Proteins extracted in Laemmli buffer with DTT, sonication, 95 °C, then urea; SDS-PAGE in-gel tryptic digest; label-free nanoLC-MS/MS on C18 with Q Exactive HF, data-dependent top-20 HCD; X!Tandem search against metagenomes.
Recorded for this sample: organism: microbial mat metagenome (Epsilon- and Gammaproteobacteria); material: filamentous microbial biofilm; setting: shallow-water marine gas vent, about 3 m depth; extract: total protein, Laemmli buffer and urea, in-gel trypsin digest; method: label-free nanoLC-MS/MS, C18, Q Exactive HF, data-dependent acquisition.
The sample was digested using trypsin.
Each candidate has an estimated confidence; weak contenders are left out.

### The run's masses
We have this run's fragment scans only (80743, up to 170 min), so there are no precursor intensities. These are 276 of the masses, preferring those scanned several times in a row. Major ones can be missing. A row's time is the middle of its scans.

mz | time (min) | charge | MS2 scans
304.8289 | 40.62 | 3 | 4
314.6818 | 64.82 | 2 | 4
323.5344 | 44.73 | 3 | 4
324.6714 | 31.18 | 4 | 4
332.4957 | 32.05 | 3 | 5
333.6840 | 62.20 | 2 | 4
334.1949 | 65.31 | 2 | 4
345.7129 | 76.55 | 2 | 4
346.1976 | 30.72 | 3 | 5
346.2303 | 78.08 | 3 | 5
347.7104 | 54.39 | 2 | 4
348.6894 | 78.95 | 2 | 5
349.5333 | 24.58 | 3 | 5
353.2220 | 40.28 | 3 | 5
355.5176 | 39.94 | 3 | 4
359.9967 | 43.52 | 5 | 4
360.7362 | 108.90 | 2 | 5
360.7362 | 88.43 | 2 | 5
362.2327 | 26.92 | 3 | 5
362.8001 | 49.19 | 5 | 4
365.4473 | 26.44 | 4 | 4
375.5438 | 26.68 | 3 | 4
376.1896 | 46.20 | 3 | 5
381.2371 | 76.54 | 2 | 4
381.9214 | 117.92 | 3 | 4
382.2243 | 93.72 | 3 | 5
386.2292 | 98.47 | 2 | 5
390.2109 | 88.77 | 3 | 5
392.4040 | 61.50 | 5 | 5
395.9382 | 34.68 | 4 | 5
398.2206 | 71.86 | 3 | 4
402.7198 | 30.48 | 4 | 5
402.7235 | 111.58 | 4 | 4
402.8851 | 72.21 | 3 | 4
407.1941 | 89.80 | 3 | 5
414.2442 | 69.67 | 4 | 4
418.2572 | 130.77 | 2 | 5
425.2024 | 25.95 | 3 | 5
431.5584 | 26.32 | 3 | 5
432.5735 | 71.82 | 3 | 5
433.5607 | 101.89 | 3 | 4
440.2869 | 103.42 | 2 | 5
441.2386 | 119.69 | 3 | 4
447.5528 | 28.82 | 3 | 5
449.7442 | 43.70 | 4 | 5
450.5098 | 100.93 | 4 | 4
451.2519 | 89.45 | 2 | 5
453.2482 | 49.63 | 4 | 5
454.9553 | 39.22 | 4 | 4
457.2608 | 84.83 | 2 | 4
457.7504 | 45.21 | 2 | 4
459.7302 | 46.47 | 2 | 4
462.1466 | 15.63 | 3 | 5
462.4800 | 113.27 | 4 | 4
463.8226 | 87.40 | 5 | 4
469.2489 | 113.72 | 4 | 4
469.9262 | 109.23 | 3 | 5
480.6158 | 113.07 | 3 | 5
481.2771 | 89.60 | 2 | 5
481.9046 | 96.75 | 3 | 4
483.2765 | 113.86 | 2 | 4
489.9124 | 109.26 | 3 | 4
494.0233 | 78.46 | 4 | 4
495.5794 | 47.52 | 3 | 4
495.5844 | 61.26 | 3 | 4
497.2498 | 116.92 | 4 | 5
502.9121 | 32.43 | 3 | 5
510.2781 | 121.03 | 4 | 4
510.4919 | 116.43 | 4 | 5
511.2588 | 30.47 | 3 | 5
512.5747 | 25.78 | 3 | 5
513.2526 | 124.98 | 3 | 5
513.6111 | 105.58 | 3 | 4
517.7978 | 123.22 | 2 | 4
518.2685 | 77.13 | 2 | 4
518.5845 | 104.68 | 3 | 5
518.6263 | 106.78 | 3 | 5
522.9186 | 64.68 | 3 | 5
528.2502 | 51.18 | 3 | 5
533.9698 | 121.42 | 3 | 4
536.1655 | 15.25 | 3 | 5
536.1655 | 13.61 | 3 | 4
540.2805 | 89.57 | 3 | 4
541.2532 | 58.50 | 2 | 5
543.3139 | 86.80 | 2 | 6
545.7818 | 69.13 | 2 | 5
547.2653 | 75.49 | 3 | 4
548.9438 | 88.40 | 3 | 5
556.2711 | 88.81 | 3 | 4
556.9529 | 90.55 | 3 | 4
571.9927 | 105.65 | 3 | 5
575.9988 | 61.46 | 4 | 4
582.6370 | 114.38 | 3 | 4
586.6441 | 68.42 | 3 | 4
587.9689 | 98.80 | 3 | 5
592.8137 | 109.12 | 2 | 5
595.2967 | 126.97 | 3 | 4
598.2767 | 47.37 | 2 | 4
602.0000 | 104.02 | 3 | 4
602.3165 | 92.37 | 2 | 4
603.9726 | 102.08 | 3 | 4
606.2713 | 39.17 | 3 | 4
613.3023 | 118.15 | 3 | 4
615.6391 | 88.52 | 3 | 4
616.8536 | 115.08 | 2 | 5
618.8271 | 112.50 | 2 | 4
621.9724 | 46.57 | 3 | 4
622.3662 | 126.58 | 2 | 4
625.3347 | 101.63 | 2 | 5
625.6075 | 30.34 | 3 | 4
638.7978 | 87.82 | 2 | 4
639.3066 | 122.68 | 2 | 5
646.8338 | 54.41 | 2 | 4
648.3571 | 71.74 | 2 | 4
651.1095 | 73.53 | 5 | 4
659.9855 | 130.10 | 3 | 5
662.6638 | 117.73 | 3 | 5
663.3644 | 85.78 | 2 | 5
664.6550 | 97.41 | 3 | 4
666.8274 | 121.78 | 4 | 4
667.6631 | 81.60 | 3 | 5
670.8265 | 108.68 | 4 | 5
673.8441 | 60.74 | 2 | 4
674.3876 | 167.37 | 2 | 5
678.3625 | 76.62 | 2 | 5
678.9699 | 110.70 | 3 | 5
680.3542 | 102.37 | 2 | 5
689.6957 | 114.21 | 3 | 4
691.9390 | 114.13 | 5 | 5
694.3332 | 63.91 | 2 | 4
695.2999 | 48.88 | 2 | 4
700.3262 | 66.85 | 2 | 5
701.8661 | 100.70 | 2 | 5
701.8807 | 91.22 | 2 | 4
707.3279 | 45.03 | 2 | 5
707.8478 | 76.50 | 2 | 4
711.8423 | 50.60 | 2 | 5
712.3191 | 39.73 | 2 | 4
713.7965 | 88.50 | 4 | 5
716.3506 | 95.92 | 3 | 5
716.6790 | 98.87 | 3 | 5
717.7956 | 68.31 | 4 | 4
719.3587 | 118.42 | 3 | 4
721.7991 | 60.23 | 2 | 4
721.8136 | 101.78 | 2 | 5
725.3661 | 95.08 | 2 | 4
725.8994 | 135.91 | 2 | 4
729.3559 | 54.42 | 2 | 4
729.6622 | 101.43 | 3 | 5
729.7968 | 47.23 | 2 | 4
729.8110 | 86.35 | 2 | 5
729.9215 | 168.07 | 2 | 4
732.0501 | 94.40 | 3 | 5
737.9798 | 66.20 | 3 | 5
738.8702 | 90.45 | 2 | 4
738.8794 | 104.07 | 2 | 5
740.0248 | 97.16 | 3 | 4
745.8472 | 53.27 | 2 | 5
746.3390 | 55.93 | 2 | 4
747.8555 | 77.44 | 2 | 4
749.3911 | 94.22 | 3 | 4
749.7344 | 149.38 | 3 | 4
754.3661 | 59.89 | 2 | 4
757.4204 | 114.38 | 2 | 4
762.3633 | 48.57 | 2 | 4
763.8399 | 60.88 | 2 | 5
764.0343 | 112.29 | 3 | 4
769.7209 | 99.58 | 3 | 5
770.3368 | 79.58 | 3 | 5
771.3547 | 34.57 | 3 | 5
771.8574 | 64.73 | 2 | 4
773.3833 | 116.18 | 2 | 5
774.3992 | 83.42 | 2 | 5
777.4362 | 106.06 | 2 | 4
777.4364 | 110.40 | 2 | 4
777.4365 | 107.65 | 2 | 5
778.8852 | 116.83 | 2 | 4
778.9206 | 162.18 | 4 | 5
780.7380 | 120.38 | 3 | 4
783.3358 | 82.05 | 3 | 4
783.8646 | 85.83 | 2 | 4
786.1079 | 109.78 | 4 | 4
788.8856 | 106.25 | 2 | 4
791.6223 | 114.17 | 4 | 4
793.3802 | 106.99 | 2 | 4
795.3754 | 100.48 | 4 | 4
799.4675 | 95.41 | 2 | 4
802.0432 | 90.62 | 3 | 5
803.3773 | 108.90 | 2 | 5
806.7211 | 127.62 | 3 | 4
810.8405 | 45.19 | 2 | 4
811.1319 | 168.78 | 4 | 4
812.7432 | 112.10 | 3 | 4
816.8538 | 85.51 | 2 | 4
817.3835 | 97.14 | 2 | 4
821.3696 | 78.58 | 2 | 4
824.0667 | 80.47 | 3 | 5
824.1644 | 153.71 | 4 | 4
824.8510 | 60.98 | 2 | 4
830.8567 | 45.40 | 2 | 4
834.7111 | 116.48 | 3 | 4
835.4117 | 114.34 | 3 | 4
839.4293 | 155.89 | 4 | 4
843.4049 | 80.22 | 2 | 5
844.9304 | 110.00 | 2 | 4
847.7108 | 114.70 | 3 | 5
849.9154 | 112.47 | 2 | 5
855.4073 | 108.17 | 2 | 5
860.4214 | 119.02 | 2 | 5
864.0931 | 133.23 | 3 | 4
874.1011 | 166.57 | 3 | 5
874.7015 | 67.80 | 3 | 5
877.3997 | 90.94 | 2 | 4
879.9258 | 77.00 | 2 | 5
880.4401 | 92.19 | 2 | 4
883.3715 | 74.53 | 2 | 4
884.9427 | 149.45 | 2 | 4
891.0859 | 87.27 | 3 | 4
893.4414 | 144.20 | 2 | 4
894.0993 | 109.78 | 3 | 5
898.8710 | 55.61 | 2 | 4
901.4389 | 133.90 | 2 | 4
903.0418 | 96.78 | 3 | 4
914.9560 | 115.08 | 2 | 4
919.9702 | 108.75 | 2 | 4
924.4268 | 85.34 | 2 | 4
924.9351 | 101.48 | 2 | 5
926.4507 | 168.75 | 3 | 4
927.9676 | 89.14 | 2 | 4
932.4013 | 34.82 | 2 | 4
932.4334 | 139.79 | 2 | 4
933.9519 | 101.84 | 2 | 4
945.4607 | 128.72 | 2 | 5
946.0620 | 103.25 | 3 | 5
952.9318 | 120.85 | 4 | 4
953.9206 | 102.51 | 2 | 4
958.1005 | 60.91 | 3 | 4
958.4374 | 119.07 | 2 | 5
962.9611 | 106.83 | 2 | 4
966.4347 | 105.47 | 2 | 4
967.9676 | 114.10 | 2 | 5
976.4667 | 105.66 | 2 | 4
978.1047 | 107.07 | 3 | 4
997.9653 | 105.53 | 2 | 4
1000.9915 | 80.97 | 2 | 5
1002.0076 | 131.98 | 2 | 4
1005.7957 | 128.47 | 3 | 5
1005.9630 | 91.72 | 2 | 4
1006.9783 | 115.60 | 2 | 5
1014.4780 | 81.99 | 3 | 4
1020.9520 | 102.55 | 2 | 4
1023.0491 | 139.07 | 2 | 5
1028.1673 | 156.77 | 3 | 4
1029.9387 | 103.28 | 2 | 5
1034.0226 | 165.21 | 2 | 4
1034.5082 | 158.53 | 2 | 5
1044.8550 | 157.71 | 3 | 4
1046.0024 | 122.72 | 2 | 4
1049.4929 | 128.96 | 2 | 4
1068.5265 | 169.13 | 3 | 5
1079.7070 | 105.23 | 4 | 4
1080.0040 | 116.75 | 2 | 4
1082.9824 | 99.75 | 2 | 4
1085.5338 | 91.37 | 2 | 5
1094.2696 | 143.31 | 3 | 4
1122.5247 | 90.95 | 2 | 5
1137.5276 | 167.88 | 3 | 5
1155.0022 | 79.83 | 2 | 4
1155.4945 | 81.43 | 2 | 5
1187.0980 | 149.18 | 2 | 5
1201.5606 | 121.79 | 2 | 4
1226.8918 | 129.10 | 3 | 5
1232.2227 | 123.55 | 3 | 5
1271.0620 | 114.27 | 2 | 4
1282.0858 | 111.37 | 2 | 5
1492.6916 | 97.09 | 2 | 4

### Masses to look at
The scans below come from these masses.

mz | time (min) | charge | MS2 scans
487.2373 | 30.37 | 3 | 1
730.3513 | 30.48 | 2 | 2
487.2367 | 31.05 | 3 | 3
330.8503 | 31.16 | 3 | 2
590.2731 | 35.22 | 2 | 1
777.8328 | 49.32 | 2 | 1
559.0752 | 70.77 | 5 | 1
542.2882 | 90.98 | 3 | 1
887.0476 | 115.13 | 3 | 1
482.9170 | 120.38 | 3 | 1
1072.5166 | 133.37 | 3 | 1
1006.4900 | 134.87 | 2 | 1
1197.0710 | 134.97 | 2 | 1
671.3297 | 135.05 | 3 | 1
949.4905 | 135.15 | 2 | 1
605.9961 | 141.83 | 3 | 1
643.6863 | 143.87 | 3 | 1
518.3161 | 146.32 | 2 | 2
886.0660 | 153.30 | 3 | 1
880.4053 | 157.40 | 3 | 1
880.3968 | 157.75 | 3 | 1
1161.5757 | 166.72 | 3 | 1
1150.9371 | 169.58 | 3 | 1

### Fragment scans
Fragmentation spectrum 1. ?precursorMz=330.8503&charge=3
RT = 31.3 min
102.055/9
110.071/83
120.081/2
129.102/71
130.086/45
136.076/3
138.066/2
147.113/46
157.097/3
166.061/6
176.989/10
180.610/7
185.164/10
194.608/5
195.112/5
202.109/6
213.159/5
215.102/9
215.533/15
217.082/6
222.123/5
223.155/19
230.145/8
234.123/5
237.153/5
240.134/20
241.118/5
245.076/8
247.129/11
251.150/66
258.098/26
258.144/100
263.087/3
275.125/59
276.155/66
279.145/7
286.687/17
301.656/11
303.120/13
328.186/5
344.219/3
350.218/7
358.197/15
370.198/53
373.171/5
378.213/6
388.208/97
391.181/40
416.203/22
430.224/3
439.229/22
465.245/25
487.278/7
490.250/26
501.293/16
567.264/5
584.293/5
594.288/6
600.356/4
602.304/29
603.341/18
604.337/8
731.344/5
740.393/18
Best hit: LHHLVDEK [high]
Peak identities: imm E (102.055), imm H (110.071), y1-H2O (129.102), y1-NH3 (130.086), y1 (147.113), internal LV-CO (185.164), b3(2+) (194.608), internal LV (213.159), internal VD (215.102), internal DE-CO (217.082), a2 (223.155), internal DE (245.076), internal HH-CO (247.129), b2 (251.150), y2-H2O (258.144), internal HH (275.125), y2 (276.155), internal LVD (328.186), internal HLV (350.218), b6(2+) (358.197), b3-H2O (370.198), y3-H2O (373.171), b3 (388.208), y3 (391.181), y7-H2O(2+) (430.224), y7(2+) (439.229), internal HLVD (465.245), internal HHLV (487.278), y4 (490.250), b4 (501.293), b5 (600.356), y6 (740.393)

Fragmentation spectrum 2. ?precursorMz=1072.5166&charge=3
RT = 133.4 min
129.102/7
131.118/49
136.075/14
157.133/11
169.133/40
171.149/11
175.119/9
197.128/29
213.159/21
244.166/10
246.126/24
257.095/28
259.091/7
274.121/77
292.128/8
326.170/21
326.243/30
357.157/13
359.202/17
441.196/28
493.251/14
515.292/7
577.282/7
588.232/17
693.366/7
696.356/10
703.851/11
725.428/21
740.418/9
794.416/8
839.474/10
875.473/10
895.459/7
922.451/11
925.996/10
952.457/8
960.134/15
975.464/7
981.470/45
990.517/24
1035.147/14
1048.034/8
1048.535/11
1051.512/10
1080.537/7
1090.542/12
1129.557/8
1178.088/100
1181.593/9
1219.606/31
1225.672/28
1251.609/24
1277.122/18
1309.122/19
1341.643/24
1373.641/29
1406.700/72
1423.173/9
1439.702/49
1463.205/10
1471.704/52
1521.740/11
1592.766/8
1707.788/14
Best hit: IC[Carbamidomethyl]PVEDM[Oxidation]PYDETGRPVDIC[Carbamidomethyl]LNPLGVPSR [fairly high]
Peak identities: imm Y (136.075), y1 (175.119), a2 (246.126), b2 (274.121), internal PVE (326.170), internal C[Carbamidomethyl]PV (357.157), y3 (359.202), internal PVED (441.196), y5 (515.292), internal PVEDM[Oxidation] (588.232), y7 (725.428), y8 (839.474), y16(2+) (875.473), y17(2+) (925.996), y26(3+) (981.470), y18(2+) (990.517), y19(2+) (1048.034), y19(2+) M+1 (1048.535), y20(2+) (1129.557), y21(2+) (1178.088), y22-CH4SO(2+) (1219.606), y11 (1225.672), y22(2+) (1251.609), y23-CH4SO(2+) (1277.122), y23(2+) (1309.122), y24-CH4SO(2+) (1341.643), y24(2+) (1373.641), y25(2+) (1423.173), y26-CH4SO(2+) (1439.702), y26(2+) (1471.704)

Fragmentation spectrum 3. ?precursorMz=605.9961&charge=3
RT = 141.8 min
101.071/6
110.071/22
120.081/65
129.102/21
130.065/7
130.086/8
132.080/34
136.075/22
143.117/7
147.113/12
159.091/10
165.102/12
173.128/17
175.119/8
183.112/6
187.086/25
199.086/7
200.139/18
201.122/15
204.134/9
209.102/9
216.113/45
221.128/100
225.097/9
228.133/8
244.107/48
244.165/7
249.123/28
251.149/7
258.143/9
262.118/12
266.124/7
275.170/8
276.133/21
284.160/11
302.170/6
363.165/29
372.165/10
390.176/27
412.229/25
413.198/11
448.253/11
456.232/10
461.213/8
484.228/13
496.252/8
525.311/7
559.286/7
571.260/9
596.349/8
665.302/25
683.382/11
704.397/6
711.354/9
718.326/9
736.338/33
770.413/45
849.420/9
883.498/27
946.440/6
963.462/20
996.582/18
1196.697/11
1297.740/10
Best hit: GWFQTSLLLSSAIHQK [high]
Peak identities: imm Q (101.071), imm H (110.071), imm F (120.081), y1-H2O (129.102), y1-NH3 (130.086), y1 (147.113), imm W (159.091), a2 (216.113), b2 (244.107), y2-NH3 (258.143), y2 (275.170), internal TSL-H2O (284.160), internal TSL (302.170), y3 (412.229), y4 (525.311), y5 (596.349), y6 (683.382), y13-H2O(2+) (704.397), y7 (770.413), y8 (883.498), y9 (996.582), y11 (1196.697), y12 (1297.740)

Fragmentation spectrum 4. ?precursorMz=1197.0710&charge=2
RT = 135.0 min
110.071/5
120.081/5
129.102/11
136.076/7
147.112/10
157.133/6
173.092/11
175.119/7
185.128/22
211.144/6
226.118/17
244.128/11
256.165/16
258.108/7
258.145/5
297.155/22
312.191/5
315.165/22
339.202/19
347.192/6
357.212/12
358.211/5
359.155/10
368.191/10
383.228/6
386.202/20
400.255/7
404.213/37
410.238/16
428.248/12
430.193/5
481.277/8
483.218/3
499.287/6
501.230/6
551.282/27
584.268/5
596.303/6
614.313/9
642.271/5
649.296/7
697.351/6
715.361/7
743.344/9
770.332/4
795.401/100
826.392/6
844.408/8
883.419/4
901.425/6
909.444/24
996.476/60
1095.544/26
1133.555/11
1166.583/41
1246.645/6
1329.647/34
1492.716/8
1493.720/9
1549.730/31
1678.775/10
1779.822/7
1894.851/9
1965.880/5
Best hit: IAATAADTEGYYAVSNPFFGAEK [high]
Peak identities: imm F (120.081), y1-H2O (129.102), imm Y (136.076), y1 (147.112), a2 (157.133), internal AT (173.092), b2 (185.128), internal AAT-H2O (226.118), internal AAT (244.128), b3 (256.165), internal AAD (258.108), y2-H2O (258.145), internal AATA (315.165), b4-H2O (339.202), y3 (347.192), b4 (357.212), internal TAAD (359.155), y4-H2O (386.202), a5 (400.255), y4 (404.213), b5-H2O (410.238), b5 (428.248), b6-H2O (481.277), b6 (499.287), y5 (551.282), b7-H2O (596.303), b7 (614.313), internal PFFGAE (649.296), b8-H2O (697.351), b8 (715.361), y7 (795.401), b9-H2O (826.392), b9 (844.408), b10-H2O (883.419), b10 (901.425), y8 (909.444), y9 (996.476), y10 (1095.544), y11 (1166.583), y12 (1329.647), y13 (1492.716), y13 M+1 (1493.720), y14 (1549.730), y15 (1678.775), y16 (1779.822), y17 (1894.851), y18 (1965.880)

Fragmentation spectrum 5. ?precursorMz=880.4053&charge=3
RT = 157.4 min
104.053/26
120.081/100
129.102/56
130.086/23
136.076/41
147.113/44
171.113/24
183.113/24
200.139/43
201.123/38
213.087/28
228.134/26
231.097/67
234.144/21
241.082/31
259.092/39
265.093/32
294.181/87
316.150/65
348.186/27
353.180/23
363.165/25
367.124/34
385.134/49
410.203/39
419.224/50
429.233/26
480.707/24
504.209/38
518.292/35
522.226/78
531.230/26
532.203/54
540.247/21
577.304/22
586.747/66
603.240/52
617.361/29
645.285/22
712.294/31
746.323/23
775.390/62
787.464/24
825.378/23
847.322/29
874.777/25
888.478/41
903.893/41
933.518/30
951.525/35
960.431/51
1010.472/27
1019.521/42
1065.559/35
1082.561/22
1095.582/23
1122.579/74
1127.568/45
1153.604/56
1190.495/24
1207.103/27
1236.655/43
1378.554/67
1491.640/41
Best hit: EESGFAVLSDILGDEDHLGDMDFK [fairly high]
Peak identities: imm M (104.053), imm F (120.081), y1-H2O (129.102), y1-NH3 (130.086), y1 (147.113), a2 (231.097), b2-H2O (241.082), b2 (259.092), y2 (294.181), internal LSD (316.150), internal SGFA (363.165), b4-H2O (385.134), internal LSDI (429.233), b5-H2O (532.203), y4 (540.247), b6-H2O (603.240), y6 (712.294), y13(2+) (746.323), y7 (825.378), y16(2+) (903.893), y17(2+) (960.431), y12 (1378.554), y13 (1491.640)

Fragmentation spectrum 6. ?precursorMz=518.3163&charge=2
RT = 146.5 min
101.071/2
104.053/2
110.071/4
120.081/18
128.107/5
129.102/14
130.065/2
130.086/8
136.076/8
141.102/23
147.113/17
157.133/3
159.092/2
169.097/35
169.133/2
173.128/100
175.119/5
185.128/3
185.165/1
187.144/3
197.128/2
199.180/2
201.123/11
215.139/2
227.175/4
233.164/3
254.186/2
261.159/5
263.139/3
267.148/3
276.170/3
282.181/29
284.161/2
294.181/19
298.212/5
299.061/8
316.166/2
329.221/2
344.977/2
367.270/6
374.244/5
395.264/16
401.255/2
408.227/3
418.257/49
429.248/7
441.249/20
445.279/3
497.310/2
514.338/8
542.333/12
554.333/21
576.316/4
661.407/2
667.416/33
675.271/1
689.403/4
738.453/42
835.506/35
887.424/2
Best hit: SIPAILFFK [high]
Peak identities: imm F (120.081), y1-H2O (129.102), y1-NH3 (130.086), internal PA-CO (141.102), y1 (147.113), internal AI-CO (157.133), internal PA (169.097), a2 (173.128), internal AI (185.128), internal IL-CO (199.180), b2 (201.123), internal IL (227.175), internal LF-CO (233.164), internal LF (261.159), y2-H2O (276.170), internal IPA (282.181), y2 (294.181), internal AIL (298.212), internal ILF (374.244), internal IPAI (395.264), internal LFF (408.227), y7(2+) (418.257), y3 (441.249), internal AILF (445.279), internal PAILF (542.333), y4 (554.333), y5 (667.416), internal PAILFF (689.403), y6 (738.453), y7 (835.506)

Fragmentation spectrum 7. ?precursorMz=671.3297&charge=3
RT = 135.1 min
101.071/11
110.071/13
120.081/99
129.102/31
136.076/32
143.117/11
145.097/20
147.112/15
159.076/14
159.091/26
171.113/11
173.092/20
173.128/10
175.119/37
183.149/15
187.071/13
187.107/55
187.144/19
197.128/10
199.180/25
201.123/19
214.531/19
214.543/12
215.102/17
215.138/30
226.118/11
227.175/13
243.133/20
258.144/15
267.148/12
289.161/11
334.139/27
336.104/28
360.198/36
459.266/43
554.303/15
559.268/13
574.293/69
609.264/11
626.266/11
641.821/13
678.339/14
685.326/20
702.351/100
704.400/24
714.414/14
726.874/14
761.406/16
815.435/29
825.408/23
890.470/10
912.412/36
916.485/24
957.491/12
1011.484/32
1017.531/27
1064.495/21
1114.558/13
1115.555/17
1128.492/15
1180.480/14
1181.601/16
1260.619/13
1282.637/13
Best hit: ADFFQN[Deamidated]GTITTLQDVANR [fairly high]
Peak identities: imm Q (101.071), imm F (120.081), a2 (159.076), y1 (175.119), b2 (187.071), y2 (289.161), b3 (334.139), y3 (360.198), y4 (459.266), y5 (574.293), b5 (609.264), y6-NH3 (685.326), y6 (702.351), y7 (815.435), y8 (916.485), y9 (1017.531)

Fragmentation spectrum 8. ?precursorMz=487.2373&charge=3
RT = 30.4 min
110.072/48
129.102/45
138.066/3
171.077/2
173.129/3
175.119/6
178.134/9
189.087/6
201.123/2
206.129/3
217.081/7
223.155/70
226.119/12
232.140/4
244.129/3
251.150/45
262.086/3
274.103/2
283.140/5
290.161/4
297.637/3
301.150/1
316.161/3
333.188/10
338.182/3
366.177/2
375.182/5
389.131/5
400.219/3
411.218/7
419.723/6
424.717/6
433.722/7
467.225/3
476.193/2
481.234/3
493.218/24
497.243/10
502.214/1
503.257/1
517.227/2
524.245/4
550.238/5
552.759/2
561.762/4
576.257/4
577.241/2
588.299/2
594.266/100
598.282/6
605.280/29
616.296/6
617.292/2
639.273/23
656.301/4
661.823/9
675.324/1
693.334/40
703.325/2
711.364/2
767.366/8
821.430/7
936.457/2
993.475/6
Best hit: HISEGDKVTC[Carbamidomethyl]TGR [high]
Peak identities: imm H (110.072), internal IS-CO (173.129), y1 (175.119), internal SE-CO (189.087), internal IS (201.123), internal SE (217.081), a2 (223.155), y2 (232.140), internal DK (244.129), b2 (251.150), internal TC[Carbamidomethyl] (262.086), internal SEG (274.103), y5(2+) (297.637), internal GDK (301.150), y3-NH3 (316.161), y3 (333.188), b3 (338.182), b7-H2O(2+) (375.182), internal SEGD (389.131), internal GDKV (400.219), y7(2+) (411.218), b8-H2O(2+) (424.717), b8(2+) (433.722), b4 (467.225), y4-NH3 (476.193), parent-H2O(3+) (481.234), y4 (493.218), y9(2+) (497.243), b5 (524.245), y10-H2O(2+) (552.759), y10(2+) (561.762), y5-H2O (576.257), y5-NH3 (577.241), y5 (594.266), y11(2+) (605.280), b6 (639.273), y12(2+) (661.823), y6-H2O (675.324), y6 (693.334), b7 (767.366), y7 (821.430), y8 (936.457), y9 (993.475)

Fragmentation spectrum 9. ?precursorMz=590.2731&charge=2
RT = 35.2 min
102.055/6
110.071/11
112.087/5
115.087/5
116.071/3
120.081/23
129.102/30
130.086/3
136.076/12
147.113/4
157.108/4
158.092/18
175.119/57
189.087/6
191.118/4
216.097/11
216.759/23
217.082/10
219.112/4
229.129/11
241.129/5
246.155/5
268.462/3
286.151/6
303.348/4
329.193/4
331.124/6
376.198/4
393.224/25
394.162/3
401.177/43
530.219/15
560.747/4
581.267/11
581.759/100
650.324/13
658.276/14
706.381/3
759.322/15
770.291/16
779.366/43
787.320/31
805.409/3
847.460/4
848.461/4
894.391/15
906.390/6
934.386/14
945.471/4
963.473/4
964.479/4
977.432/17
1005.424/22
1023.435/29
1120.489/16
Best hit: REDEQEFAR [high]
Peak identities: imm E (102.055), imm R-NH3 (112.087), imm F (120.081), y1-H2O (157.108), y1-NH3 (158.092), y1 (175.119), internal FA-CO (191.118), internal FA (219.112), y2-NH3 (229.129), y2 (246.155), b2 (286.151), y3-NH3 (376.198), y3 (393.224), b6(2+) (394.162), b3 (401.177), b4 (530.219), parent-H2O(2+) (581.267), parent-NH3(2+) (581.759), y5 (650.324), b5 (658.276), a6 (759.322), b6-NH3 (770.291), y6 (779.366), b6 (787.320), y7 (894.391), a7 (906.390), b7 (934.386), a8 (977.432), b8 (1005.424), y8 (1023.435)

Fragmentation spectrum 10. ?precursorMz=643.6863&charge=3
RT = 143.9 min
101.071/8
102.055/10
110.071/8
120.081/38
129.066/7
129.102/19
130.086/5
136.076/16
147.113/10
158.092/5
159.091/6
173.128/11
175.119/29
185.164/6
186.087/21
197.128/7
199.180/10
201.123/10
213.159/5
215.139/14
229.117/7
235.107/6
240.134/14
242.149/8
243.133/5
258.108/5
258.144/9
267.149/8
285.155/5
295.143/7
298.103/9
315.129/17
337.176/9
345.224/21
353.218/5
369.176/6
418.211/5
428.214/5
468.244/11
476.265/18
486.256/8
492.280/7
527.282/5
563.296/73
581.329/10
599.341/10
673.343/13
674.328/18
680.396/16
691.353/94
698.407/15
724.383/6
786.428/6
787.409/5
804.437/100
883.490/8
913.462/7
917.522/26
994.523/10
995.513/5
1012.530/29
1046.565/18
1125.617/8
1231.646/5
Best hit: EKEVIVGQEILQAM[Oxidation]GLR [high]
Peak identities: imm Q (101.071), a1 (102.055), y1-NH3 (158.092), y1 (175.119), internal VI-CO (185.164), internal GQ (186.087), internal EV-CO (201.123), internal VI (213.159), internal EI-CO (215.139), internal EV (229.117), b2-H2O (240.134), internal LQ (242.149), internal EI (243.133), internal QE (258.108), b2 (258.144), internal VGQ (285.155), internal GQE (315.129), y3 (345.224), b3-H2O (369.176), internal GQEI (428.214), b4-H2O (468.244), b4 (486.256), y5 (563.296), b5-H2O (581.329), b5 (599.341), y6-NH3 (674.328), b6-H2O (680.396), y6 (691.353), b6 (698.407), y7-NH3 (787.409), y7 (804.437), b8 (883.490), y8 (917.522), b9-H2O (994.523), b9 (1012.530), y9 (1046.565), b10 (1125.617), y11 (1231.646)

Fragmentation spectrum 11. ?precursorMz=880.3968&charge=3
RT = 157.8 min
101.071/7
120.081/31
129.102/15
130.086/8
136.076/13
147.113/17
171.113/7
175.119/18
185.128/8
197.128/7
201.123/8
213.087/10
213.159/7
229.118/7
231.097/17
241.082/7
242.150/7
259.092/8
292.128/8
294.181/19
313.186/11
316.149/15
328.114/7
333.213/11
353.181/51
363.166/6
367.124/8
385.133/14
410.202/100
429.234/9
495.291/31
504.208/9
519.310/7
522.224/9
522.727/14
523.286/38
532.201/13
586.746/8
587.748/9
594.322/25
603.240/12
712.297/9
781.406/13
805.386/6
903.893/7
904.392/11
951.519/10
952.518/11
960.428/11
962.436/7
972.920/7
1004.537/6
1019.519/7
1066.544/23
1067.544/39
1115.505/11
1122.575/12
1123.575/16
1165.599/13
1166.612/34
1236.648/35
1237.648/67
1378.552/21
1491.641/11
The same precursor as scan 5 and at about the same time. Recurring here: scan 5's b2, y1, y2, y6, y12, y13, y16(2+) and y17(2+).
Best hit: EESGFAVLSDILGDEDHLGDMDFK [fairly high]
Peak identities: imm F (120.081), y1-H2O (129.102), y1-NH3 (130.086), y1 (147.113), a2 (231.097), b2-H2O (241.082), b2 (259.092), internal SGF (292.128), y2 (294.181), internal LSD (316.149), b3-H2O (328.114), internal SGFA (363.166), b4-H2O (385.133), internal LSDI (429.234), b5-H2O (532.201), b6-H2O (603.240), y6 (712.297), y16(2+) (903.893), y16(2+) M+1 (904.392), y17(2+) (960.428), y8 (962.436), y12 (1378.552), y13 (1491.641)

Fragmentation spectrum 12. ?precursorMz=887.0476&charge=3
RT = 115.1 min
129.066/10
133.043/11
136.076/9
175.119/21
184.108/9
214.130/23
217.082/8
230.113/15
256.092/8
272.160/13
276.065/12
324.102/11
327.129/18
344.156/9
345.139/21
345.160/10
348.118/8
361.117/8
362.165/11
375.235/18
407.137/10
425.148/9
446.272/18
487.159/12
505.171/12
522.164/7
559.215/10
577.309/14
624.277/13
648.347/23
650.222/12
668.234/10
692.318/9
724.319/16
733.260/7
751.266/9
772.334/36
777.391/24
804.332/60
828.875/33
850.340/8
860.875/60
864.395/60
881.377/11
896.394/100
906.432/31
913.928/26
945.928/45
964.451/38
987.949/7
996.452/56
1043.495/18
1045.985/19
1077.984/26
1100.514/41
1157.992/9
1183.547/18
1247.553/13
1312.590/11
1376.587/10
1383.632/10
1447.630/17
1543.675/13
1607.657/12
Best hit: AGTS[Formyl]C[Carbamidomethyl]YTVALC[Carbamidomethyl]AEM[Oxidation]GHEEAMASIR [fairly high]
Peak identities: b2 (129.066), imm C(cam) (133.043), imm Y (136.076), y1 (175.119), internal TS[Formyl] (217.082), b3 (230.113), internal TVA (272.160), internal S[Formyl]C[Carbamidomethyl] (276.065), internal C[Carbamidomethyl]Y (324.102), b4-H2O (327.129), b4 (345.139), internal ALC[Carbamidomethyl] (345.160), internal C[Carbamidomethyl]AE (361.117), y3 (375.235), internal C[Carbamidomethyl]YT-H2O (407.137), internal C[Carbamidomethyl]YT (425.148), y4 (446.272), b5-H2O (487.159), b5 (505.171), y5 (577.309), y11(2+) (624.277), y6 (648.347), b6-H2O (650.222), b6 (668.234), y13-CH4SO(2+) (692.318), y13(2+) (724.319), b7-H2O (751.266), y14-CH4SO(2+) (772.334), y7 (777.391), y14(2+) (804.332), y15-CH4SO(2+) (828.875), b8-H2O (850.340), y15(2+) (860.875), y16-CH4SO(2+) (864.395), parent-NH3(3+) (881.377), y16(2+) (896.394), y8 (906.432), y17-CH4SO(2+) (913.928), y17(2+) (945.928), y18-CH4SO(2+) (964.451), y18(2+) (996.452), y9 (1043.495), y19-CH4SO(2+) (1045.985), y19(2+) (1077.984), y10 (1100.514), y20(2+) (1157.992), y11-CH4SO (1183.547), y11 (1247.553), y12-CH4SO (1312.590), y12 (1376.587), y13-CH4SO (1383.632), y13 (1447.630), y14 (1607.657)

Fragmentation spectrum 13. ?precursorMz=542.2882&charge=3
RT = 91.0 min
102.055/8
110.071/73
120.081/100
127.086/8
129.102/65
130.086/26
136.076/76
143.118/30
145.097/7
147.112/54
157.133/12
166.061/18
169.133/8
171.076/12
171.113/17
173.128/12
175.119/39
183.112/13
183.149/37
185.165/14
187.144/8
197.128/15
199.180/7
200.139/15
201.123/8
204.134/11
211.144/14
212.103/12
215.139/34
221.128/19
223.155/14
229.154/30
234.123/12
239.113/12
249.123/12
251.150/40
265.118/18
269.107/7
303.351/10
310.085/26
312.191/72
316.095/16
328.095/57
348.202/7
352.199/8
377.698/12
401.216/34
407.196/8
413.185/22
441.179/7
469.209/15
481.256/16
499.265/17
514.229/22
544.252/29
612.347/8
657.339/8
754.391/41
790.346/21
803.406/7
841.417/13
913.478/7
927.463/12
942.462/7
Best hit: IHTFIATSPIHMEK [high]
Peak identities: imm E (102.055), imm H (110.071), imm F (120.081), y1-H2O (129.102), y1-NH3 (130.086), y1 (147.112), a2 (223.155), b2 (251.150), internal PIH (348.202), b3 (352.199), y6(2+) (377.698), y3 (407.196), b4-H2O (481.256), b4 (499.265), y4 (544.252), b5 (612.347), y5 (657.339), y6 (754.391), y7 (841.417), y8 (942.462)

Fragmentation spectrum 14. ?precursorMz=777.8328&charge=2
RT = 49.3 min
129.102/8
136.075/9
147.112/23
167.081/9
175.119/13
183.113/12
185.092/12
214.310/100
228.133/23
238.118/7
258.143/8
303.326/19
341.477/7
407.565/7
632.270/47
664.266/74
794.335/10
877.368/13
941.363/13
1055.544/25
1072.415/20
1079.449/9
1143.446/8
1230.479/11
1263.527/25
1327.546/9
Best hit: LNPSAMM[Oxidation]DEM[Oxidation]QQK [fairly high]
Peak identities: y1-H2O (129.102), y1 (147.112), b2 (228.133), y2-NH3 (258.143), y11-CH4SO(2+) (632.270), y11(2+) (664.266), y6 (794.335), y7-CH4SO (877.368), y7 (941.363), y8 (1072.415), y9-CH4SO (1079.449), y9 (1143.446), y10 (1230.479), y11-CH4SO (1263.527), y11 (1327.546)

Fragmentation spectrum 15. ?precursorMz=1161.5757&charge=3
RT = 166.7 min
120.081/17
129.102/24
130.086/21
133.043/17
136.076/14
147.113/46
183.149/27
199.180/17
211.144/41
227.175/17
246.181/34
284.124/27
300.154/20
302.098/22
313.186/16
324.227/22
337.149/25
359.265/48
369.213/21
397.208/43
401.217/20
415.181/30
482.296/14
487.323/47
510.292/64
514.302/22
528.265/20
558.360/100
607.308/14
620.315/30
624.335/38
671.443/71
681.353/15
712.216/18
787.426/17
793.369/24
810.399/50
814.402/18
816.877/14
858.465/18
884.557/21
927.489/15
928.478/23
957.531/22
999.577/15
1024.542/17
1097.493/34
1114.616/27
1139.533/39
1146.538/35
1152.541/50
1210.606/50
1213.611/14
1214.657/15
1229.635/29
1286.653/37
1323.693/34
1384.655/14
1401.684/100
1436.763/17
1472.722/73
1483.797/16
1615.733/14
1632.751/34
Best hit: GEPLIGNEPFGVILADDLC[Carbamidomethyl]VNGNADNVLAQMVK [fairly high]
Peak identities: imm F (120.081), y1-H2O (129.102), y1-NH3 (130.086), imm C(cam) (133.043), y1 (147.113), y2 (246.181), b3 (284.124), internal LAD (300.154), internal ADD (302.098), internal LAQ (313.186), internal PLI (324.227), a4 (369.213), b4 (397.208), internal PFGV (401.217), internal LADD (415.181), a5 (482.296), b5 (510.292), internal PFGVI (514.302), internal PLIGNE (624.335), b7 (681.353), b8-NH3 (793.369), b8 (810.399), b12 (1210.606), b13 (1323.693), y26(2+) (1401.684), b14 (1436.763)

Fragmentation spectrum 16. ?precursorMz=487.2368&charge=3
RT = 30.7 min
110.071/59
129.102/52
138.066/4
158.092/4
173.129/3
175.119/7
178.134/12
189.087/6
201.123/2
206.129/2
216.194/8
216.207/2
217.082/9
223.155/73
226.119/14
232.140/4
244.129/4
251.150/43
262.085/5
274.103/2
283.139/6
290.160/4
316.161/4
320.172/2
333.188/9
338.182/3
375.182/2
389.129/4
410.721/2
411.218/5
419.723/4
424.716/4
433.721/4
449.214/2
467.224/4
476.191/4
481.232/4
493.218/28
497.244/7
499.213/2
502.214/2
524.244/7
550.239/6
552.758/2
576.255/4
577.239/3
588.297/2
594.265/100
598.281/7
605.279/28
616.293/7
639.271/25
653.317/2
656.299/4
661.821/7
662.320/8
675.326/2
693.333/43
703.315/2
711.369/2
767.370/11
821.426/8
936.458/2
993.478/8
The same precursor as scan 8 and at about the same time. The peaks in common include scan 8's y6, y7, y7(2+), y8, y9, y9(2+), y11(2+) and y12(2+).
Best hit: HISEGDKVTC[Carbamidomethyl]TGR [high]
Peak identities: imm H (110.071), y1-NH3 (158.092), internal IS-CO (173.129), y1 (175.119), internal SE-CO (189.087), internal IS (201.123), internal SE (217.082), a2 (223.155), y2 (232.140), internal DK (244.129), b2 (251.150), internal TC[Carbamidomethyl] (262.085), internal SEG (274.103), y3-NH3 (316.161), b3-H2O (320.172), y3 (333.188), b3 (338.182), b7-H2O(2+) (375.182), internal SEGD (389.129), y7(2+) (411.218), b8-H2O(2+) (424.716), b8(2+) (433.721), b4-H2O (449.214), b4 (467.224), y4-NH3 (476.191), parent-H2O(3+) (481.232), y4 (493.218), y9(2+) (497.244), b5 (524.244), y10-H2O(2+) (552.758), y5-H2O (576.255), y5-NH3 (577.239), y5 (594.265), y11(2+) (605.279), b6 (639.271), y12(2+) (661.821), y12(2+) M+1 (662.320), y6-H2O (675.326), y6 (693.333), b7 (767.370), y7 (821.426), y8 (936.458), y9 (993.478)

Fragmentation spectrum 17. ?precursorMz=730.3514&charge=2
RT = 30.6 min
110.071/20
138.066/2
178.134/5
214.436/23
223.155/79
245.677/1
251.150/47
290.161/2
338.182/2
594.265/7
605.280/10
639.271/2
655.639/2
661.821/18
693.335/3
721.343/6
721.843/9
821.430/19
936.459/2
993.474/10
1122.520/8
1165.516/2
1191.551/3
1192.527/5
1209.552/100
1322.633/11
Same neutral mass as scan 16, in a different charge state and at about the same time. Recurring here: that scan's b6, y5, y6, y7, y8, y9, y11(2+) and y12(2+).
Best hit: HISEGDKVTC[Carbamidomethyl]TGR [high]
Peak identities: imm H (110.071), a2 (223.155), b2 (251.150), b3 (338.182), y5 (594.265), y11(2+) (605.280), b6 (639.271), y12(2+) (661.821), y6 (693.335), parent-H2O(2+) (721.343), parent-NH3(2+) (721.843), y7 (821.430), y8 (936.459), y9 (993.474), y10 (1122.520), y11-H2O (1191.551), y11-NH3 (1192.527), y11 (1209.552), y12 (1322.633)

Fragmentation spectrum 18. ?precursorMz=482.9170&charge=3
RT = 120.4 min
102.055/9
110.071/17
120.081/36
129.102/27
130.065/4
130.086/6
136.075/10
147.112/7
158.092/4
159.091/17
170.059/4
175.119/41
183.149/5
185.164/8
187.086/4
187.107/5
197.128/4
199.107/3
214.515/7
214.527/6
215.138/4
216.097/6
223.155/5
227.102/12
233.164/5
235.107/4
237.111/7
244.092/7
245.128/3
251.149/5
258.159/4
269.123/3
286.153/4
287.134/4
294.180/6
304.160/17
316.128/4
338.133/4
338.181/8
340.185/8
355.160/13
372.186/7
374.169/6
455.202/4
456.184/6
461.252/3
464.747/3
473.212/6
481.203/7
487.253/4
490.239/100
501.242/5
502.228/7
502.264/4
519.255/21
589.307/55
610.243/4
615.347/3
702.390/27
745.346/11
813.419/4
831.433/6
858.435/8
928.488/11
Best hit: NEKFPELVWER [high]
Peak identities: imm E (102.055), imm F (120.081), y1-NH3 (158.092), imm W (159.091), y1 (175.119), internal PE-CO (199.107), a2 (216.097), internal PE (227.102), y3-NH3(2+) (237.111), b2 (244.092), internal FP (245.128), y2-H2O (286.153), y2-NH3 (287.134), y2 (304.160), internal WE (316.128), internal PEL (340.185), b3-NH3 (355.160), b3 (372.186), internal FPE (374.169), y7(2+) (464.747), y3-NH3 (473.212), internal FPEL (487.253), y3 (490.239), b4-H2O (501.242), b4-NH3 (502.228), internal EKFP (502.264), b4 (519.255), y4 (589.307), y5 (702.390), b6 (745.346), y6-H2O (813.419), y6 (831.433), b7 (858.435), y7 (928.488)

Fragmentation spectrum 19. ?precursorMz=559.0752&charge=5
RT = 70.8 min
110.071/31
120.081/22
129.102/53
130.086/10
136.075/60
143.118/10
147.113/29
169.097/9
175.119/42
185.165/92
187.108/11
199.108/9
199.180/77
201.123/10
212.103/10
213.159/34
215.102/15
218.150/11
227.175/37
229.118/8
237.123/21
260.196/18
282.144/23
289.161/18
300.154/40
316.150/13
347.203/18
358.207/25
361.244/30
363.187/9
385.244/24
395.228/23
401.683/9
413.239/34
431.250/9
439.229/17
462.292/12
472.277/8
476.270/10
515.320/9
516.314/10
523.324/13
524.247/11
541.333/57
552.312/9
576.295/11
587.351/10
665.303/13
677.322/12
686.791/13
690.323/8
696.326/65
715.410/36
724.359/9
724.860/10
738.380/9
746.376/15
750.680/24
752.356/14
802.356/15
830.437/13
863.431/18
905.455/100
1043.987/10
Best hit: IIVDTYGGSC[Carbamidomethyl]PHGGGAFSGKDPTKVDR [fairly high]
Peak identities: imm H (110.071), imm F (120.081), imm Y (136.075), y1 (175.119), a2 (199.180), b2 (227.175), internal VDT (316.150), y6(2+) (358.207), y20(3+) (677.322), y21(3+) (696.326), y6 (715.410), y15(2+) (746.376), y22(3+) (750.680), y7 (830.437), y17(2+) (863.431), y21(2+) (1043.987)

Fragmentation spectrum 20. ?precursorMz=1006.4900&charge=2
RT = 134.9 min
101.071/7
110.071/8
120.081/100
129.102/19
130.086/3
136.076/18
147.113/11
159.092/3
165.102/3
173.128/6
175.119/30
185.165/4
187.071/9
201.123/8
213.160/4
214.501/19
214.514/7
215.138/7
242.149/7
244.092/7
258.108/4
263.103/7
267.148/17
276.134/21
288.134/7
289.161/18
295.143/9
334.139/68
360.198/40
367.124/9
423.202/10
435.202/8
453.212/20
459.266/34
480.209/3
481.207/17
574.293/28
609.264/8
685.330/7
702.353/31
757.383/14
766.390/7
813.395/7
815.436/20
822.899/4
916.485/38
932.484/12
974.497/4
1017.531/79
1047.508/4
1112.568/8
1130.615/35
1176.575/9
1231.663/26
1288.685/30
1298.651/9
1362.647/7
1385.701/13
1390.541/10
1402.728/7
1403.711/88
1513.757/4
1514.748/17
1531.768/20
Same neutral mass as scan 7, in a different charge state and at about the same time. The peaks in common include scan 7's y2, y3, y4, y5, y6, y7, y8 and y9.
Best hit: ADFFQN[Deamidated]GTITTLQDVANR [fairly high]
Peak identities: imm Q (101.071), imm F (120.081), y1 (175.119), b2 (187.071), internal TI (215.138), internal LQ (242.149), internal QN[Deamidated] (244.092), internal DF (263.103), internal FF-CO (267.148), internal FQ (276.134), y2 (289.161), internal FF (295.143), b3 (334.139), y3 (360.198), internal FFQ (423.202), a4 (453.212), y4 (459.266), b4 (481.207), y5 (574.293), b5 (609.264), y6-NH3 (685.330), y6 (702.353), y14-H2O(2+) (757.383), y14(2+) (766.390), y7 (815.436), y8 (916.485), y9 (1017.531), y10 (1130.615), y11 (1231.663), y12 (1288.685), y13-H2O (1385.701), y13 (1403.711), y14-H2O (1513.757), y14-NH3 (1514.748), y14 (1531.768)

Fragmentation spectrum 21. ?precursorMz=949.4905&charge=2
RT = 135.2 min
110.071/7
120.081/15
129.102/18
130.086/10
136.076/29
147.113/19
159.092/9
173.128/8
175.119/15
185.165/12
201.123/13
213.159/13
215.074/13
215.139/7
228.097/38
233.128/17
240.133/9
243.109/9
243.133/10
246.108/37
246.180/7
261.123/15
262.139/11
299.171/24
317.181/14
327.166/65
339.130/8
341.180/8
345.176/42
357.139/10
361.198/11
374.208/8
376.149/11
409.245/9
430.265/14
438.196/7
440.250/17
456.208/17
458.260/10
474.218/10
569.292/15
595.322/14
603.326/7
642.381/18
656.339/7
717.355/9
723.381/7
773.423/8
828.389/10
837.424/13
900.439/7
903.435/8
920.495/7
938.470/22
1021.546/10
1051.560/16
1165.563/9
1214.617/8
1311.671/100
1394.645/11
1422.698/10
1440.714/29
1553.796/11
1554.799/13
Best hit: SGTVIEPYLTNQWYVK [high]
Peak identities: y1-H2O (129.102), y1-NH3 (130.086), imm Y (136.076), y1 (147.113), imm W (159.092), internal TV-CO (173.128), internal VI-CO (185.165), internal TV (201.123), internal VI (213.159), internal LT (215.139), b3-H2O (228.097), internal PY-CO (233.128), internal NQ (243.109), internal IE (243.133), b3 (246.108), y2 (246.180), internal PY (261.123), a4 (317.181), b4-H2O (327.166), b4 (345.176), internal PYL (374.208), y3 (409.245), a5 (430.265), b5-H2O (440.250), b5 (458.260), b6-H2O (569.292), y4 (595.322), y10(2+) (656.339), internal PYLTNQ (717.355), y5 (723.381), y6 (837.424), y7 (938.470), y8 (1051.560), y9 (1214.617), y10 (1311.671), y11-H2O (1422.698), y11 (1440.714), y12 (1553.796), y12 M+1 (1554.799)

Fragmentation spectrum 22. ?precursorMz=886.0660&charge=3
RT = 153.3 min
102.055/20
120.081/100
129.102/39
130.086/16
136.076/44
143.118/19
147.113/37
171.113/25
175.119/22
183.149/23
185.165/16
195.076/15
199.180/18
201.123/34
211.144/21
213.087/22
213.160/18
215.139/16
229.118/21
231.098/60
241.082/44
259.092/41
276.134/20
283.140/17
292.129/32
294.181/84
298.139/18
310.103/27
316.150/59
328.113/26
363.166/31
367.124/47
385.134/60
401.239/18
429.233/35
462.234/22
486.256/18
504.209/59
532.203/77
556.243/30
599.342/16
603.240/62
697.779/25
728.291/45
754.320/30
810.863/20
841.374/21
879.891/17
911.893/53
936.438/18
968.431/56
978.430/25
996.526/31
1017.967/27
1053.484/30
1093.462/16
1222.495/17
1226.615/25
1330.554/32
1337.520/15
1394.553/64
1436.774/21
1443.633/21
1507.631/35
Best hit: EESGFAVLSDILGDEDHLGDM[Oxidation]DFK at M+1 [high]
Peak identities: a1 (102.055), imm F (120.081), y1-H2O (129.102), y1-NH3 (130.086), internal AV-CO (143.118), y1 (147.113), internal AV (171.113), internal VL-CO (185.165), internal LS (201.123), internal VL (213.160), internal DI (229.118), a2 (231.098), b2-H2O (241.082), b2 (259.092), internal GFA (276.134), internal SGF (292.129), y2 (294.181), internal LSD-H2O (298.139), internal LSD (316.150), b3-H2O (328.113), internal SGFA (363.166), b4-H2O (385.134), internal LSDI (429.233), b5-H2O (532.203), y4 (556.243), b6-H2O (603.240), y12(2+) (697.779), y6 (728.291), y13(2+) (754.320), y14(2+) (810.863), y7 (841.374), y16-CH4SO(2+) (879.891), y16(2+) (911.893), y17-CH4SO(2+) (936.438), y17(2+) (968.431), y8 (978.430), y18(2+) (1017.967), y19(2+) (1053.484), y9 (1093.462), y10 (1222.495), y12-CH4SO (1330.554), y11 (1337.520), y12 (1394.553), y13-CH4SO (1443.633), y13 (1507.631)

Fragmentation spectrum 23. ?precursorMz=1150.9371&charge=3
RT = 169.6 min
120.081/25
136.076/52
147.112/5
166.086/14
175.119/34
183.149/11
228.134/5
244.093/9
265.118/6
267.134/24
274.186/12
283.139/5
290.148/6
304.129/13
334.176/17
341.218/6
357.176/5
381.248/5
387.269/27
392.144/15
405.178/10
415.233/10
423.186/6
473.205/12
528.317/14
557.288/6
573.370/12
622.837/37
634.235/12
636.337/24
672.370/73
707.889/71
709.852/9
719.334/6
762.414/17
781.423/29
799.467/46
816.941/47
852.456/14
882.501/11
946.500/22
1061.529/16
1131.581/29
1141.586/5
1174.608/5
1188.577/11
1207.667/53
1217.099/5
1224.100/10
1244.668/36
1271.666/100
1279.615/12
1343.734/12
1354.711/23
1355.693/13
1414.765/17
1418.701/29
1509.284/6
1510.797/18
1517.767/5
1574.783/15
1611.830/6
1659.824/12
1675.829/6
Best hit: FPIGISFPAGSGLVAFAGVTGMMPLTMPESVLVR at M+1 [medium]; or PFIGISFPAGSGLVAFAGVTGMMPLTMPESVLVR at M+1 [very low]
Peak identities, assuming the first: imm F (120.081), y1 (175.119), internal AGV (228.134), y2 (274.186), internal AFA (290.148), internal GLVA (341.218), internal PIGI (381.248), y3 (387.269), b4 (415.233), b5 (528.317), y5 (573.370), b7 (762.414), y7 (799.467), b12 (1131.581), b13 (1244.668), b14 (1343.734), y12-H2O (1354.711), y12-NH3 (1355.693), b15 (1414.765), y30-H2O(2+) (1509.284)

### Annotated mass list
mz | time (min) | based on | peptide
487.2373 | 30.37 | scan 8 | HISEGDKVTC[Carbamidomethyl]TGR
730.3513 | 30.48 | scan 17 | HISEGDKVTC[Carbamidomethyl]TGR
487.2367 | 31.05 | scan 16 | HISEGDKVTC[Carbamidomethyl]TGR
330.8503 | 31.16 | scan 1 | LHHLVDEK
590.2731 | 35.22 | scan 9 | REDEQEFAR
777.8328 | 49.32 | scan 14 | LNPSAMM[Oxidation]DEM[Oxidation]QQK
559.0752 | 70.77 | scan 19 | IIVDTYGGSC[Carbamidomethyl]PHGGGAFSGKDPTKVDR
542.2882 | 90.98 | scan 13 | IHTFIATSPIHMEK
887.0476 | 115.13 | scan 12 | AGTS[Formyl]C[Carbamidomethyl]YTVALC[Carbamidomethyl]AEM[Oxidation]GHEEAMASIR
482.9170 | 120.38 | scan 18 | NEKFPELVWER
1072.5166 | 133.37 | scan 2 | IC[Carbamidomethyl]PVEDM[Oxidation]PYDETGRPVDIC[Carbamidomethyl]LNPLGVPSR
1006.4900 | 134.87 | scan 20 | ADFFQN[Deamidated]GTITTLQDVANR
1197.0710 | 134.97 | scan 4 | IAATAADTEGYYAVSNPFFGAEK
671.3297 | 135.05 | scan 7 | ADFFQN[Deamidated]GTITTLQDVANR
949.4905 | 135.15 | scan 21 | SGTVIEPYLTNQWYVK
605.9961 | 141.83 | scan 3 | GWFQTSLLLSSAIHQK
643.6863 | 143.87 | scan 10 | EKEVIVGQEILQAM[Oxidation]GLR
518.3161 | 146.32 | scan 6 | SIPAILFFK
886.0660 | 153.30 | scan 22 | EESGFAVLSDILGDEDHLGDM[Oxidation]DFK at M+1
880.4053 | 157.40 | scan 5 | EESGFAVLSDILGDEDHLGDMDFK
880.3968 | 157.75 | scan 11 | EESGFAVLSDILGDEDHLGDMDFK
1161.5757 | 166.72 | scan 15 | GEPLIGNEPFGVILADDLC[Carbamidomethyl]VNGNADNVLAQMVK
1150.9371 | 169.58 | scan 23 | FPIGISFPAGSGLVAFAGVTGMMPLTMPESVLVR at M+1 (uncertain)